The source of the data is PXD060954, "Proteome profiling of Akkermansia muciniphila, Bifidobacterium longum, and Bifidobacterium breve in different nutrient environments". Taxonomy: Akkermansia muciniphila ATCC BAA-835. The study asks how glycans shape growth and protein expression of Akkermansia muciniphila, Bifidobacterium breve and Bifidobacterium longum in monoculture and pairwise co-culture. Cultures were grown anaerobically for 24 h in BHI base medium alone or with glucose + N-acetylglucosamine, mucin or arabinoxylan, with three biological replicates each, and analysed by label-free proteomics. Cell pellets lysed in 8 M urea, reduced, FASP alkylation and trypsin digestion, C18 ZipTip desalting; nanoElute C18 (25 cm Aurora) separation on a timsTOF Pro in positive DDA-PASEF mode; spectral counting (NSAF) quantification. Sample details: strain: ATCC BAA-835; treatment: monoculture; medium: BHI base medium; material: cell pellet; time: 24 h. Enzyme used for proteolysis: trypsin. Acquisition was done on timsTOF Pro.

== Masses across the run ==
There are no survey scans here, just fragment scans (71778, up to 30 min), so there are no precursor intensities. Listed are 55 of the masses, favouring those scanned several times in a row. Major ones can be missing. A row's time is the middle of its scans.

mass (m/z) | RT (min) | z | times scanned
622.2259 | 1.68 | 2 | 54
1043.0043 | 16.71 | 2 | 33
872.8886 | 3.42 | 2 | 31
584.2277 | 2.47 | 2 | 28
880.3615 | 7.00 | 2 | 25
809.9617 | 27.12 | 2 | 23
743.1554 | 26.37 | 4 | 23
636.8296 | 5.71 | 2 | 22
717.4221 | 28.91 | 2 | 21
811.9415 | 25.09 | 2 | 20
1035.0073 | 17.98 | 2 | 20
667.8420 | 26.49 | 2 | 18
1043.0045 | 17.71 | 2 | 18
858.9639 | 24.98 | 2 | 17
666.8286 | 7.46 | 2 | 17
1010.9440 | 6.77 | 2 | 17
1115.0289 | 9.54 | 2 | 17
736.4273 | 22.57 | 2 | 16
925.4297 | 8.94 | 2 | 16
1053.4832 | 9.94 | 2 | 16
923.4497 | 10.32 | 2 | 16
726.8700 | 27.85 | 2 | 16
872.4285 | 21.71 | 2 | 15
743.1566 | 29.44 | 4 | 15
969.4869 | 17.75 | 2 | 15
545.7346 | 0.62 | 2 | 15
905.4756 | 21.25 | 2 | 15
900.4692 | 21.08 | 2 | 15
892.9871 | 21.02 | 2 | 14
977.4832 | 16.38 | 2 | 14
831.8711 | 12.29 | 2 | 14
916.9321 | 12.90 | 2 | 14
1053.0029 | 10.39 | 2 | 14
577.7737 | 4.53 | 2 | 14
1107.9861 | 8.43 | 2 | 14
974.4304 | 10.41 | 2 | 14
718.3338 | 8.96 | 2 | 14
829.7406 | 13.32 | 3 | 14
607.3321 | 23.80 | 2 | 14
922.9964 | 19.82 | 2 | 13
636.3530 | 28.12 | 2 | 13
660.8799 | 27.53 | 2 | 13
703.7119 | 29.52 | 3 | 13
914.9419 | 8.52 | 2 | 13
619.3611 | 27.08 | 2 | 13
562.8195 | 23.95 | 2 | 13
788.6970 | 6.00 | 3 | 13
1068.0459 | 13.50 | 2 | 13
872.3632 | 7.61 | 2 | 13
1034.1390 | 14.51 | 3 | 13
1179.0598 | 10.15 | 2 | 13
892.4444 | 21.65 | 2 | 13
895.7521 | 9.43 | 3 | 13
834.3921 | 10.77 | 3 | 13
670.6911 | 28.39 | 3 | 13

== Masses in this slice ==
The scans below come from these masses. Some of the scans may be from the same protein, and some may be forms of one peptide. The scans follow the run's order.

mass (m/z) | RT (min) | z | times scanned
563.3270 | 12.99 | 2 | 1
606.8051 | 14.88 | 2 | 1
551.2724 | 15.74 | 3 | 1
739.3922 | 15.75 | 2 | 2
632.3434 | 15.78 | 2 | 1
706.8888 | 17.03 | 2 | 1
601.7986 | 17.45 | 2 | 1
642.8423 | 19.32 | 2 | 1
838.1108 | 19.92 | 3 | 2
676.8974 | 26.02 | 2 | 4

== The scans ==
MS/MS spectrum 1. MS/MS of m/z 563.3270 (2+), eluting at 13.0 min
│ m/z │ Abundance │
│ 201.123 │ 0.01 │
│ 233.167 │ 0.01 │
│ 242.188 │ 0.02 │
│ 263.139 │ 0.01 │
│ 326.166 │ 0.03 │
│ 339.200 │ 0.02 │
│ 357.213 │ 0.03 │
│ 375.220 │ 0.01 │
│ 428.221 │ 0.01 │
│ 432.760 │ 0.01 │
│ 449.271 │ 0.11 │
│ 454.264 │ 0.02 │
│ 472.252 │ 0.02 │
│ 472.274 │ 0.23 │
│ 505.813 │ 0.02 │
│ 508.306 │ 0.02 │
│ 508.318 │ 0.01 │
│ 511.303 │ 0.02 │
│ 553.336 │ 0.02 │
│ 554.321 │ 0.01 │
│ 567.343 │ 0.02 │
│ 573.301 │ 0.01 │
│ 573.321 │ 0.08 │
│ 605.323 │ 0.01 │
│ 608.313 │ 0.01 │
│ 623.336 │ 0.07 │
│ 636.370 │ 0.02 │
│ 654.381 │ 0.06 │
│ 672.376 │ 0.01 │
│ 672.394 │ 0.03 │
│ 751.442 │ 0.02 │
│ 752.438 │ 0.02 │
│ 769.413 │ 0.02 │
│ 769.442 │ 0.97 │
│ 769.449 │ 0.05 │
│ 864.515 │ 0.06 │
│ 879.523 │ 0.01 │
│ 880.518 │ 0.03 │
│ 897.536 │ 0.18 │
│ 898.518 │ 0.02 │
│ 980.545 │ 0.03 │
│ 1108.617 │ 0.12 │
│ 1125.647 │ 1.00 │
Plausible peptides:
* DLKPVTPLDK (firm, 99%)
Source protein: Zinc metalloprotease (Amuc_1558, B2ULJ2)
Fragment assignments:
* 201.123 = a2+
* 339.200 = b3-H2O+
* 357.213 = b3+
* 375.220 = y3+
* 432.760 = b8++
* 449.271 = y8++
* 454.264 = b4+
* 472.274 = y4+
* 505.813 = y9++
* 553.336 = b5+
* 554.321 = precursor-H2O++
* 573.321 = y5+
* 623.336 = PVTPLD internal
* 636.370 = b6-H2O+
* 654.381 = b6+
* 672.394 = y6+
* 751.442 = b7+
* 769.449 = y7+
* 864.515 = b8+
* 879.523 = y8-H2O+
* 880.518 = y8-NH3+
* 897.536 = y8+
* 1125.647 = precursor+

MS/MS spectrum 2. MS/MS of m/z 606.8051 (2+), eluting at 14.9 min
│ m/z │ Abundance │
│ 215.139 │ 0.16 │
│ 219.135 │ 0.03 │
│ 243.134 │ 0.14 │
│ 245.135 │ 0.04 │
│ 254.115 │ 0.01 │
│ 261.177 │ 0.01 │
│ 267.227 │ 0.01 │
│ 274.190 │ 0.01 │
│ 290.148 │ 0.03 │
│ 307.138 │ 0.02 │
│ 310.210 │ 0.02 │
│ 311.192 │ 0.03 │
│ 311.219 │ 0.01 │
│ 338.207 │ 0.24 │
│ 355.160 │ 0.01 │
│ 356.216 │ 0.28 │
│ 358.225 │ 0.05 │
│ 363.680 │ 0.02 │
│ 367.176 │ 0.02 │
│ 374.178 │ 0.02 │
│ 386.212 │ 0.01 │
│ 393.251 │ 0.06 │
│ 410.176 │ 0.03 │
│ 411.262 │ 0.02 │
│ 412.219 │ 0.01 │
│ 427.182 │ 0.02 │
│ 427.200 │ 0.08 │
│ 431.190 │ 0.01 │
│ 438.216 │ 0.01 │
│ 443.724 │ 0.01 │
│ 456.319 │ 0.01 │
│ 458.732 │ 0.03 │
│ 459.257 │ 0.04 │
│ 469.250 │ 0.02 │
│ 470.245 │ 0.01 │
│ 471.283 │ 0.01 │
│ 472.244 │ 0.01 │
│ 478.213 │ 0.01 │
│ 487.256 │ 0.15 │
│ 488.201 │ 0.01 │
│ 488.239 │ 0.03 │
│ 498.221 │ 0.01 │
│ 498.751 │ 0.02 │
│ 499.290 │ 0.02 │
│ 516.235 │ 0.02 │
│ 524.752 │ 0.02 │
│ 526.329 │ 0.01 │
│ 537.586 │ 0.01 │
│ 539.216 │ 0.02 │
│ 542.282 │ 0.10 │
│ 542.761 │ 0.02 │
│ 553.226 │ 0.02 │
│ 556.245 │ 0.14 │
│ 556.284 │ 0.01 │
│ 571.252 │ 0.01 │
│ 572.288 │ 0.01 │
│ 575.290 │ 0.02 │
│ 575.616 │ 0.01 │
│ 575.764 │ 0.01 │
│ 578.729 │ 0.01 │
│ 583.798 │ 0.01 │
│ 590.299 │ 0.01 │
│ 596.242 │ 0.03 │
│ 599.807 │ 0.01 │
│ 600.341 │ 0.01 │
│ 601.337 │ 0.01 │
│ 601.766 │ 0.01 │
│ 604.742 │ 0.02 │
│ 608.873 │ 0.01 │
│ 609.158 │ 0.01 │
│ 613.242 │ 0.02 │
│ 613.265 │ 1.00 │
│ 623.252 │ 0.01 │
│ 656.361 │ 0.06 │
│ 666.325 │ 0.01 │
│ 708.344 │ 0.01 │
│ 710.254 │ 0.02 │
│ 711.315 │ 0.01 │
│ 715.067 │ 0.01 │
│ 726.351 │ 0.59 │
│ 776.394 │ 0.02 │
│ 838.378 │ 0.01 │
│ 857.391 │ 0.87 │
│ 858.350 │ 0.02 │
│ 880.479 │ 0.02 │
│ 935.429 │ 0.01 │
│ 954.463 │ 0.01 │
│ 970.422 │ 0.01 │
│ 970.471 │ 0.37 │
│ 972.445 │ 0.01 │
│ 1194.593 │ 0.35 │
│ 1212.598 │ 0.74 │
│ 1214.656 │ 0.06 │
Plausible peptides:
* ELIMLGEHDR (firm, 99%)
Source protein: Zinc metalloprotease (Amuc_1558, B2ULJ2)
Fragment assignments:
* 215.139 = a2+
* 243.134 = b2+
* 290.148 = y2+
* 307.138 = y5++
* 338.207 = b3-H2O+
* 355.160 = y6-NH3++
* 356.216 = b3+
* 363.680 = y6++
* 410.176 = y3-NH3+
* 427.200 = y3+
* 469.250 = b4-H2O+
* 487.256 = b4+
* 539.216 = y4-NH3+
* 542.282 = y9++
* 556.245 = y4+
* 596.242 = y5-NH3+
* 600.341 = b5+
* 613.265 = y5+
* 708.344 = y6-H2O+
* 726.351 = y6+
* 857.391 = y7+
* 970.471 = y8+
* 1212.598 = precursor+

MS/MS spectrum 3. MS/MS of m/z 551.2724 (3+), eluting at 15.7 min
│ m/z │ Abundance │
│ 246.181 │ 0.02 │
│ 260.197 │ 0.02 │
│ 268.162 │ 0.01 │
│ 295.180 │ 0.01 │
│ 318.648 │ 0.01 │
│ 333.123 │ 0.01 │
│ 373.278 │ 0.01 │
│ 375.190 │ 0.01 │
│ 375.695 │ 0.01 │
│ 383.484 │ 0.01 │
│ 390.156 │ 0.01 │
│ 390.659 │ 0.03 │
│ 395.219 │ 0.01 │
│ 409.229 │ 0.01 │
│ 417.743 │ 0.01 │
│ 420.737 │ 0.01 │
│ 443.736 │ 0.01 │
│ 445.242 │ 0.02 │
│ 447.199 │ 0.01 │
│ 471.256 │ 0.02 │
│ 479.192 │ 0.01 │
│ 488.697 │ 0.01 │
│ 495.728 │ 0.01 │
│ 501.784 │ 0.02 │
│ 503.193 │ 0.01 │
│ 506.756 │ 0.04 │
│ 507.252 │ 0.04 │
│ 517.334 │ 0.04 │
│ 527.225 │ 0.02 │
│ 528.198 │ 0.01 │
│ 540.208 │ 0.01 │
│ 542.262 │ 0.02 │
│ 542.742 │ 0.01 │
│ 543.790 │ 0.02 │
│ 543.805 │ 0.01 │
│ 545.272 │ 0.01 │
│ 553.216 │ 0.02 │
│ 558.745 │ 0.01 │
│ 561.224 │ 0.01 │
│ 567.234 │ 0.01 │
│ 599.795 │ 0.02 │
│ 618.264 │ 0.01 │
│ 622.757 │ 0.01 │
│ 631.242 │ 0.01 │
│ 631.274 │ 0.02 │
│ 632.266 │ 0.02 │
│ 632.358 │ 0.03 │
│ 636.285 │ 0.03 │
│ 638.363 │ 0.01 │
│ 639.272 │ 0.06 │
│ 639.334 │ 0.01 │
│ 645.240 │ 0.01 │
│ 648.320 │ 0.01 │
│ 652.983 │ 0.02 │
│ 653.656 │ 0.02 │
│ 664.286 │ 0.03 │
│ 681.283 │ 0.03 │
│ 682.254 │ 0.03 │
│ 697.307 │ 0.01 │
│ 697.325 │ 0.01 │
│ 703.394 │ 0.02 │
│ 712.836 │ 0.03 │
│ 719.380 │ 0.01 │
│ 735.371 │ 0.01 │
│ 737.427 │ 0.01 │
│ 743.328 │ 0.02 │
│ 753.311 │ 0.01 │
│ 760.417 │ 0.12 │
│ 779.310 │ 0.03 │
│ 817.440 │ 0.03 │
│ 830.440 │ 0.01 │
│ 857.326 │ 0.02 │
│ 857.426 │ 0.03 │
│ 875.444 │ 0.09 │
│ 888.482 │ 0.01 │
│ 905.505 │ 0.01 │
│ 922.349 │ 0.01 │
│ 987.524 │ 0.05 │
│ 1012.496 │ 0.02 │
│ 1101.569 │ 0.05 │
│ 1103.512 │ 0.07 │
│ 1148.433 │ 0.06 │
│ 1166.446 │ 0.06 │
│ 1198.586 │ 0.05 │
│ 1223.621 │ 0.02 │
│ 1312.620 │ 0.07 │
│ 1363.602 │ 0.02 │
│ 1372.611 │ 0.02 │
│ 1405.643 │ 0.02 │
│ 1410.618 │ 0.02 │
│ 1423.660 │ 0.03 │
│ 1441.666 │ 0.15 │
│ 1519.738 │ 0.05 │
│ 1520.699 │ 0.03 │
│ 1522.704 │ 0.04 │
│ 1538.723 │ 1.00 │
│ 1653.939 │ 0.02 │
Plausible peptides:
* LPENWHN[Deamidated]GADGSLLK (firm, 99%)
Source protein: Zinc metalloprotease (Amuc_1558, B2ULJ2)
Fragment assignments:
* 260.197 = y2+
* 373.278 = y3+
* 506.756 = y10++
* 517.334 = y5+
* 527.225 = PENW internal
* 545.272 = precursor-H2O+++
* 553.216 = NWHN[Deamidated] internal
* 599.795 = y11++
* 632.358 = y6+
* 664.286 = PENWH internal
* 703.394 = y7+
* 760.417 = y8+
* 779.310 = PENWHN[Deamidated] internal
* 857.426 = y9-H2O+
* 875.444 = y9+
* 1012.496 = y10+
* 1198.586 = y11+
* 1312.620 = y12+
* 1423.660 = y13-H2O+
* 1441.666 = y13+
* 1520.699 = y14-H2O+
* 1538.723 = y14+

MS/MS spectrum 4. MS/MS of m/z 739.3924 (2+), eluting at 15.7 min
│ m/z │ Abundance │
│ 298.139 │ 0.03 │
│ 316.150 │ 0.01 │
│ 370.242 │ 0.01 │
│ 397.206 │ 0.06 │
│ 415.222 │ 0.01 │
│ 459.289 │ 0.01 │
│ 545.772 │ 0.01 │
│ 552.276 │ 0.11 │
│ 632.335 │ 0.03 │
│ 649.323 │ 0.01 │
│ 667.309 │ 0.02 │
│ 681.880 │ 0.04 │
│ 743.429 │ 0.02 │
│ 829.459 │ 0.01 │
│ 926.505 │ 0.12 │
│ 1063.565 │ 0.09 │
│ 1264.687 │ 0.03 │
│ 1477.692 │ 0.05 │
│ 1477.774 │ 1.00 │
Plausible peptides:
* DVTVHPSPWAQIK (firm, 99%)
Source protein: Zinc metalloprotease (Amuc_1558, B2ULJ2)
Fragment assignments:
* 298.139 = b3-H2O+
* 316.150 = b3+
* 370.242 = y3-H2O+
* 397.206 = b4-H2O+
* 415.222 = b4+
* 459.289 = y4+
* 545.772 = b10++
* 552.276 = b5+
* 632.335 = y11++
* 649.323 = b6+
* 681.880 = y12++
* 829.459 = y7+
* 926.505 = y8+
* 1063.565 = y9+
* 1477.774 = precursor+

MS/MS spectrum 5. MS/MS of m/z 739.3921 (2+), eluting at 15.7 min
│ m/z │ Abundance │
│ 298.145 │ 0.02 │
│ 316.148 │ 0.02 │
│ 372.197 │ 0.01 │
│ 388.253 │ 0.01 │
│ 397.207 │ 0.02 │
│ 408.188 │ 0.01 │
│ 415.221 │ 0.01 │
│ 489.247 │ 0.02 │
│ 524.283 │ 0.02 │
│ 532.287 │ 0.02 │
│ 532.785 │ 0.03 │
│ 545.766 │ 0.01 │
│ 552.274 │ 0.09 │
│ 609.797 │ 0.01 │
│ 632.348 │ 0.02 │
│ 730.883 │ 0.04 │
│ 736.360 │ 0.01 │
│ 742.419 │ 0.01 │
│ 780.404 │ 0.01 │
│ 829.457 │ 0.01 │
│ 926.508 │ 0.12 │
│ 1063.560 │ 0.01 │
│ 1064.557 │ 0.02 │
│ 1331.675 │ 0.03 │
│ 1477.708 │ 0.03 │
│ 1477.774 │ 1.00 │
The same precursor as scan 4 and at about the same time. The peaks in common include scan 4's b3+, b4+, b5+, b10++, y7+, y8+, y9+ and y11++.
Plausible peptides:
* DVTVHPSPWAQIK (firm, 99%)
Source protein: Zinc metalloprotease (Amuc_1558, B2ULJ2)
Fragment assignments:
* 298.145 = b3-H2O+
* 316.148 = b3+
* 388.253 = y3+
* 397.207 = b4-H2O+
* 415.221 = b4+
* 524.283 = a5+
* 532.287 = y9++
* 532.785 = y9++ 13C
* 545.766 = b10++
* 552.274 = b5+
* 609.797 = b11++
* 632.348 = y11++
* 730.883 = precursor-NH3++
* 736.360 = b7+
* 742.419 = y6+
* 829.457 = y7+
* 926.508 = y8+
* 1063.560 = y9+
* 1331.675 = b12+
* 1477.774 = precursor+

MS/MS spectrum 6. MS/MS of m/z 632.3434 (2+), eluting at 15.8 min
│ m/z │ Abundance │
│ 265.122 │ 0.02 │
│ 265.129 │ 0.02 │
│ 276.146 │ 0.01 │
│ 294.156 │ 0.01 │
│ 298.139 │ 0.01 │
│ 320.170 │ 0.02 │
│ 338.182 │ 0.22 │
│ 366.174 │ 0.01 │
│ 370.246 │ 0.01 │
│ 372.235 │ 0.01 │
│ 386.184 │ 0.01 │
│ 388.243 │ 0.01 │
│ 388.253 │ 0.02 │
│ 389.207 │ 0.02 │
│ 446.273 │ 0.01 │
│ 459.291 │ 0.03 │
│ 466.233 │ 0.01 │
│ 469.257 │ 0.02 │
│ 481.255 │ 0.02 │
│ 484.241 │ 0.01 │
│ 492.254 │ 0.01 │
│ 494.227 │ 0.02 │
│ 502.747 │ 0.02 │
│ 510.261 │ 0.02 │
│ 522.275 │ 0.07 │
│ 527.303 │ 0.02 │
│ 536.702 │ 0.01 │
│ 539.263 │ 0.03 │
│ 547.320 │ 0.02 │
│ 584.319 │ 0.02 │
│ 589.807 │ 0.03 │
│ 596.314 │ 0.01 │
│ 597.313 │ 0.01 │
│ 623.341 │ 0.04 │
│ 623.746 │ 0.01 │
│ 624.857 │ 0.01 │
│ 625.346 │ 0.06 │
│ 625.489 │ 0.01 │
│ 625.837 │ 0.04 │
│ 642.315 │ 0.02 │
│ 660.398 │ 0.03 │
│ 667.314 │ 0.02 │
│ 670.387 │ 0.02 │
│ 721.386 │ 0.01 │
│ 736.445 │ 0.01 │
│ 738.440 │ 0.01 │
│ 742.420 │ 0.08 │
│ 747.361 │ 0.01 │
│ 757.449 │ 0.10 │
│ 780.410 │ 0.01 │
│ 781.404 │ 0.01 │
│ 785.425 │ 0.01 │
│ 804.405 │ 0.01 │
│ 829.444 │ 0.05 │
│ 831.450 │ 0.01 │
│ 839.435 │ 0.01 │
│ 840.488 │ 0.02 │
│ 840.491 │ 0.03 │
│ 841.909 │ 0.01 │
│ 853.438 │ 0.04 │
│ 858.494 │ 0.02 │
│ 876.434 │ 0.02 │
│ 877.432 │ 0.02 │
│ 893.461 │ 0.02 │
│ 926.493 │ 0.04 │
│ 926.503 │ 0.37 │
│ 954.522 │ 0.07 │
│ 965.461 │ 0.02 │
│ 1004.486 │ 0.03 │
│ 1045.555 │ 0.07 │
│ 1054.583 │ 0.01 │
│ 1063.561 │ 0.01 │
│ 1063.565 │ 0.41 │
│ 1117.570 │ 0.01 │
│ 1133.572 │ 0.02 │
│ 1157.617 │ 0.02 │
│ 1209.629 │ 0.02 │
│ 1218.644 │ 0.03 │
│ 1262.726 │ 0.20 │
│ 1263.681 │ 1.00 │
Against scan 5, the neutral mass is about 214.10 Da lighter. The peaks in common include scan 5's y3+, y6+, y7+, y8+ and y9+. Moved by the same mass, divided by the ion's charge: that scan's b5+ to 338.182 (b3+ here), b11++ to 502.747 (b9++ here), b12+ to 1117.570 (b10+ here).
Plausible peptides:
* TVHPSPWAQIK (firm, 99%)
Source protein: Zinc metalloprotease (Amuc_1558, B2ULJ2)
Fragment assignments:
* 320.170 = b3-H2O+
* 338.182 = b3+
* 388.253 = y3+
* 459.291 = y4+
* 494.227 = b9-NH3++
* 502.747 = b9++
* 596.314 = PWAQI internal
* 623.341 = precursor-H2O++
* 667.314 = PSPWAQ internal
* 742.420 = y6+
* 829.444 = y7+
* 876.434 = b8+
* 877.432 = b8+ 13C
* 926.503 = y8+
* 1004.486 = b9+
* 1045.555 = y9-H2O+
* 1063.565 = y9+
* 1117.570 = b10+
* 1263.681 = precursor+

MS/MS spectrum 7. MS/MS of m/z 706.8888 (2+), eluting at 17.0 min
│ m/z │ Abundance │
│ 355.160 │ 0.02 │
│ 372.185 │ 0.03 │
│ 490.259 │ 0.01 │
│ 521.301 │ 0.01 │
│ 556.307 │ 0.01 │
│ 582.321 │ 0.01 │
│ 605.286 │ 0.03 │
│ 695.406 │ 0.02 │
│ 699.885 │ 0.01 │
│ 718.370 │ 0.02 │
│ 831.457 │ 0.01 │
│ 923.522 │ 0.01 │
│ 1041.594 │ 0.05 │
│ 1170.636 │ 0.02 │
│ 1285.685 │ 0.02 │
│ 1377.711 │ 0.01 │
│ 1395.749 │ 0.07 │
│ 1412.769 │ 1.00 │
Plausible peptides:
* KNEPLLLDVTDR (firm, 99%)
Source protein: Zinc metalloprotease (Amuc_1558, B2ULJ2)
Fragment assignments:
* 355.160 = b3-NH3+
* 372.185 = b3+
* 490.259 = y4+
* 521.301 = y9++
* 582.321 = b5+
* 605.286 = y5+
* 695.406 = b6+
* 718.370 = y6+
* 831.457 = y7+
* 923.522 = b8+
* 1041.594 = y9+
* 1170.636 = y10+
* 1412.769 = precursor+

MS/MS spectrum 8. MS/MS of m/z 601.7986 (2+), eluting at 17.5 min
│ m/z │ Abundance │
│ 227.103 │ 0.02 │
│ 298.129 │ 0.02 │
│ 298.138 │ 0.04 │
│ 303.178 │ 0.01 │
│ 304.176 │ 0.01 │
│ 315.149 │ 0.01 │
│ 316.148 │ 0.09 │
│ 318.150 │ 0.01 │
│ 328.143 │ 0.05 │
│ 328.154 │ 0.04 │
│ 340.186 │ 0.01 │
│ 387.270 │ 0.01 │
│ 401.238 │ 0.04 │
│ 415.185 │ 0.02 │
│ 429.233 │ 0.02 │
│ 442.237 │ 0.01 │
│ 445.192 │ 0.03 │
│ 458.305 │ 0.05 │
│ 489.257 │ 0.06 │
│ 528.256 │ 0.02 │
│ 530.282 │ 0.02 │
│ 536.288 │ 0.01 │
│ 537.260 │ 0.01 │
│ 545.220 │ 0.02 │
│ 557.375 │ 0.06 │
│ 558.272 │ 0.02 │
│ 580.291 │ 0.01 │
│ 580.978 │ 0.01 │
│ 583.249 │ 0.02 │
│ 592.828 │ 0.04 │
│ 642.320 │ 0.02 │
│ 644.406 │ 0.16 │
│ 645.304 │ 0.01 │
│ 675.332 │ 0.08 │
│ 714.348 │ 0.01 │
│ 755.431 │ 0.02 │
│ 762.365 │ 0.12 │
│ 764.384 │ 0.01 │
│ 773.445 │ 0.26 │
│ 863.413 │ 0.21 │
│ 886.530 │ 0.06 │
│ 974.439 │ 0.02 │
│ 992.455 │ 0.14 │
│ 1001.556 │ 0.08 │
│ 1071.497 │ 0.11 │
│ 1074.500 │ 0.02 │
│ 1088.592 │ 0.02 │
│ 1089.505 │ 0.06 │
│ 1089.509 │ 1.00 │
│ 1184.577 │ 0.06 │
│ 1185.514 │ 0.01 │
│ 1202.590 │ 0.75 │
Plausible peptides:
* IPETSWWQR (firm, 99%)
Source protein: Zinc metalloprotease (Amuc_1558, B2ULJ2)
Fragment assignments:
* 227.103 = PE internal
* 303.178 = y2+
* 340.186 = b3+
* 489.257 = y3+
* 528.256 = b5+
* 675.332 = y4+
* 714.348 = b6+
* 762.365 = y5+
* 863.413 = y6+
* 974.439 = y7-H2O+
* 992.455 = y7+
* 1071.497 = y8-H2O+
* 1089.509 = y8+
* 1202.590 = precursor+
Likely also present: LSDIESVAVIR (2+), giving b3+ 316.148, y3+ 387.270, b4+ 429.233, y4+ 458.305, y5+ 557.375, b5+ 558.272, y6+ 644.406, b6+ 645.304, y7+ 773.445, y8+ 886.530, y9+ 1001.556, y10+ 1088.592

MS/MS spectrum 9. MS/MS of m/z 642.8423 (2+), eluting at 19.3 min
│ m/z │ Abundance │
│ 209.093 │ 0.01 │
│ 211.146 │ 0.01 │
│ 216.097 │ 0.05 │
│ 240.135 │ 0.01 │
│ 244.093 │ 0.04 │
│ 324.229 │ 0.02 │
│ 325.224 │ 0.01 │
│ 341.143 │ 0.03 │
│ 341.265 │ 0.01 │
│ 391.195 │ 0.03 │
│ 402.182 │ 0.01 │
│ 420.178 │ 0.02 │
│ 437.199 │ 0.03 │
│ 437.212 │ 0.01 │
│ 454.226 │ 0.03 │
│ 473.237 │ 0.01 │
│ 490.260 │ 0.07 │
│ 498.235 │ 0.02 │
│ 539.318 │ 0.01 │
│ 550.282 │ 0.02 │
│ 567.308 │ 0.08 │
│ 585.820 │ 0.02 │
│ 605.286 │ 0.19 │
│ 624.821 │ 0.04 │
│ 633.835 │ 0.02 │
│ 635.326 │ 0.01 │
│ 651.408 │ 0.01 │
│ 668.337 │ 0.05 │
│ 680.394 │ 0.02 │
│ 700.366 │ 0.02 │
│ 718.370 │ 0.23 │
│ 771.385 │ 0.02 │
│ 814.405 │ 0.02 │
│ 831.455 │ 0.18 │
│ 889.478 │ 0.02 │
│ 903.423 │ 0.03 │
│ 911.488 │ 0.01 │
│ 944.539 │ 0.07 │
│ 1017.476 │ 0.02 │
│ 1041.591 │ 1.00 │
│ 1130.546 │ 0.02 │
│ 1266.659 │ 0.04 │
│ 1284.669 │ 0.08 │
Compared with scan 7, the neutral mass is about 128.09 Da lighter. Shared peaks include that scan's y4+, y5+, y6+, y7+ and y9+. Shifted by that mass: that scan's b3+ to 244.093 (b2+ here), b5+ to 454.226 (b4+ here), b6+ to 567.308 (b5+ here).
Plausible peptides:
* NEPLLLDVTDR (firm, 99%)
Source protein: Zinc metalloprotease (Amuc_1558, B2ULJ2)
Fragment assignments:
* 211.146 = PL internal
* 216.097 = a2+
* 244.093 = b2+
* 324.229 = PLL internal
* 341.143 = b3+
* 391.195 = y3+
* 437.199 = b4-NH3+
* 454.226 = b4+
* 473.237 = y4-NH3+
* 490.260 = y4+
* 539.318 = a5+
* 550.282 = b5-NH3+
* 567.308 = b5+
* 585.820 = y10++
* 605.286 = y5+
* 633.835 = precursor-H2O++
* 651.408 = PLLLDV internal
* 680.394 = b6+
* 700.366 = y6-H2O+
* 718.370 = y6+
* 831.455 = y7+
* 944.539 = y8+
* 1041.591 = y9+
* 1284.669 = precursor+

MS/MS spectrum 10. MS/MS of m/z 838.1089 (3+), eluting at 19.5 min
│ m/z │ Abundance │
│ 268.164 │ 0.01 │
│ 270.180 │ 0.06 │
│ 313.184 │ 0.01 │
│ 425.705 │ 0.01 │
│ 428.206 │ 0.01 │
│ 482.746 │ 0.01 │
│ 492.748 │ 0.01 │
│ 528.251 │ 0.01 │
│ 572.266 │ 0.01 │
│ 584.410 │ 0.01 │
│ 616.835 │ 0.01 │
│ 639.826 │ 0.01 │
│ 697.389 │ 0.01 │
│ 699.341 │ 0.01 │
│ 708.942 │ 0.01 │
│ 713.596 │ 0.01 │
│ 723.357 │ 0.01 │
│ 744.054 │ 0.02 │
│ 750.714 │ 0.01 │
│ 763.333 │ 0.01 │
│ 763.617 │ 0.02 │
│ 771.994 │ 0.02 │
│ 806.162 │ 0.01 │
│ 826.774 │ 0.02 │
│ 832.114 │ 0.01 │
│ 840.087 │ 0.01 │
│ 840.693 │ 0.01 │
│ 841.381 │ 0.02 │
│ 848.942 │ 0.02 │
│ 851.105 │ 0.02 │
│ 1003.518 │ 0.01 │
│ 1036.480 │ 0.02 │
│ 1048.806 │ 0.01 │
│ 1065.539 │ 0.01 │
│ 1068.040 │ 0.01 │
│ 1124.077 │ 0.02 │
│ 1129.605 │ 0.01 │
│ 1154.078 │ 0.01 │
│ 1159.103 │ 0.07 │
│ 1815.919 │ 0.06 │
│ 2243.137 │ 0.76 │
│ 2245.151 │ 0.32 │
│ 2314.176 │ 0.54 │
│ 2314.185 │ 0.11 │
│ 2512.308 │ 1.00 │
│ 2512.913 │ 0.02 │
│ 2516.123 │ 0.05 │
Plausible peptides:
* VVAPGSSVGVEHLSGPVGIANQFYK (tentative, 60%)
* none of these (tentative, 40%)
Source protein: Zinc metalloprotease (Amuc_1558, B2ULJ2), if the peptide is right
Fragment assignments:
* 268.164 = VAP internal
* 270.180 = b3+
* 616.835 = b13++
* 697.389 = b8+
* 699.341 = y5+
* 832.114 = precursor-H2O+++
* 1815.919 = y17+
* 2243.137 = y22+
* 2314.185 = y23+
* 2512.308 = precursor+

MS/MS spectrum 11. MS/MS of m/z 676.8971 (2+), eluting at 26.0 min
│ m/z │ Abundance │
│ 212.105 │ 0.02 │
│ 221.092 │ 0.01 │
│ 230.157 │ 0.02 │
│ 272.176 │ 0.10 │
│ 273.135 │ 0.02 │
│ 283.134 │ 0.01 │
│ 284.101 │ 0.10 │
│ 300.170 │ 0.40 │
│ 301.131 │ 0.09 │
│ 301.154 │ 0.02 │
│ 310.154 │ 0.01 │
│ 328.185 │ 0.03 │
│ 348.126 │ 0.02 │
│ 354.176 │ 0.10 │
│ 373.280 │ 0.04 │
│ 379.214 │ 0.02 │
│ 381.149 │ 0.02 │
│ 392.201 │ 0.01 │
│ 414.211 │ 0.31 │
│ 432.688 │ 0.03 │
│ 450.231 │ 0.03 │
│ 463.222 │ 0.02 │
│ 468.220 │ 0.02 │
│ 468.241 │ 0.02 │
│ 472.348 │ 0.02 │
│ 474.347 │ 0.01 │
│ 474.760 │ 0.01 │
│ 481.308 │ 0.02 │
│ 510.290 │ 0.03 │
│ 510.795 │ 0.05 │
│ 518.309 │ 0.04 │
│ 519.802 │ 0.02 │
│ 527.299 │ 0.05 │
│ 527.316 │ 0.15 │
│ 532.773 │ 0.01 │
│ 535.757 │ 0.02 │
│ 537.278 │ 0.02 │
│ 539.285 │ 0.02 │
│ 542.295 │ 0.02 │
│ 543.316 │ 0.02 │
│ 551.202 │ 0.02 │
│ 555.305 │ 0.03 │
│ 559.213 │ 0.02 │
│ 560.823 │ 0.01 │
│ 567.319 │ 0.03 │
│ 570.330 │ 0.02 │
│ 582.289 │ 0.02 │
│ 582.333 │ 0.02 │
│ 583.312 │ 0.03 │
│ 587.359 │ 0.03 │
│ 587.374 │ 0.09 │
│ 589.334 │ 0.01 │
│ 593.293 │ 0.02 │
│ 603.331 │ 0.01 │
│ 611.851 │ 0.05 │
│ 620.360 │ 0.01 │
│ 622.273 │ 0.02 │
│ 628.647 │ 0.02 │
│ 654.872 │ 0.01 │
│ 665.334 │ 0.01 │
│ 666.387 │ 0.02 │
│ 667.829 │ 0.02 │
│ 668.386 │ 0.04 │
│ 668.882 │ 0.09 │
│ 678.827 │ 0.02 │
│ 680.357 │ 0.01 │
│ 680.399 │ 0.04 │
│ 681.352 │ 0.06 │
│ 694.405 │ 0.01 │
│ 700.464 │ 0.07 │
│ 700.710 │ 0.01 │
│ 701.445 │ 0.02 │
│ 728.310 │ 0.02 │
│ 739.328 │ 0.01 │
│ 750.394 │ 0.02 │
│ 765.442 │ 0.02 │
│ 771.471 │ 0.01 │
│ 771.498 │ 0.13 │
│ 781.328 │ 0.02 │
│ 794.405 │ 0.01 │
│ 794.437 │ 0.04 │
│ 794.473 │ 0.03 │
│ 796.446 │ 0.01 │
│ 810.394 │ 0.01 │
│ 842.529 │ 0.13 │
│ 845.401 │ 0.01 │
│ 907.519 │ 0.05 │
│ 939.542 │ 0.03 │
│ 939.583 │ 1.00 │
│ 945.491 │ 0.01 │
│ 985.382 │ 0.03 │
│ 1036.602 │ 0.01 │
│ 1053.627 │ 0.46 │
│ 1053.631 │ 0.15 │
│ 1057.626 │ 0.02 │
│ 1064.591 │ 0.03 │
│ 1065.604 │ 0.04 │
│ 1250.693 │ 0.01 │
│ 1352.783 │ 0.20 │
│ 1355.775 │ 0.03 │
Plausible peptides:
* LWNPAALDVLLK (firm, 99%)
Source protein: Zinc metalloprotease (Amuc_1558, B2ULJ2)
Fragment assignments:
* 212.105 = NP internal
* 272.176 = a2+
* 273.135 = WN-CO internal
* 300.170 = b2+
* 301.131 = WN internal
* 328.185 = LDV internal
* 354.176 = NPAA internal
* 373.280 = y3+
* 414.211 = b3+
* 468.241 = PAALD internal
* 472.348 = y4+
* 518.309 = y10-H2O++
* 527.316 = y10++
* 587.374 = y5+
* 611.851 = y11-NH3++
* 620.360 = y11++
* 668.386 = precursor-NH3++
* 700.464 = y6+
* 771.498 = y7+
* 842.529 = y8+
* 939.583 = y9+
* 1036.602 = y10-NH3+
* 1053.631 = y10+
* 1352.783 = precursor+

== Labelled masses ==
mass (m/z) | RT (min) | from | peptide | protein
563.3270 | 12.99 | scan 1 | DLKPVTPLDK | Zinc metalloprotease (B2ULJ2)
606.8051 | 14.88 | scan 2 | ELIMLGEHDR | Zinc metalloprotease (B2ULJ2)
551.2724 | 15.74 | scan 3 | LPENWHN[Deamidated]GADGSLLK | Zinc metalloprotease (B2ULJ2)
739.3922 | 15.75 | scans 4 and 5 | DVTVHPSPWAQIK | Zinc metalloprotease (B2ULJ2)
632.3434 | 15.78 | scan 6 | TVHPSPWAQIK | Zinc metalloprotease (B2ULJ2)
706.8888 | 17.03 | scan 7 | KNEPLLLDVTDR | Zinc metalloprotease (B2ULJ2)
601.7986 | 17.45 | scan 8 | IPETSWWQR | Zinc metalloprotease (B2ULJ2)
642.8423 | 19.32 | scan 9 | NEPLLLDVTDR | Zinc metalloprotease (B2ULJ2)
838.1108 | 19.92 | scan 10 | VVAPGSSVGVEHLSGPVGIANQFYK (uncertain) | Zinc metalloprotease (B2ULJ2), if the peptide is right
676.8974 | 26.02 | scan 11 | LWNPAALDVLLK | Zinc metalloprotease (B2ULJ2)

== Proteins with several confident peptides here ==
- Scans 1, 2, 3, 4, 5, 6, 7, 8, 9 and 11: 9 peptides of Zinc metalloprotease (Amuc_1558, B2ULJ2). These scans cover residues 95-104, 181-190, 212-220, 264-287, 300-314 and 332-344 of its 481 residues. Scan 10 may belong here too.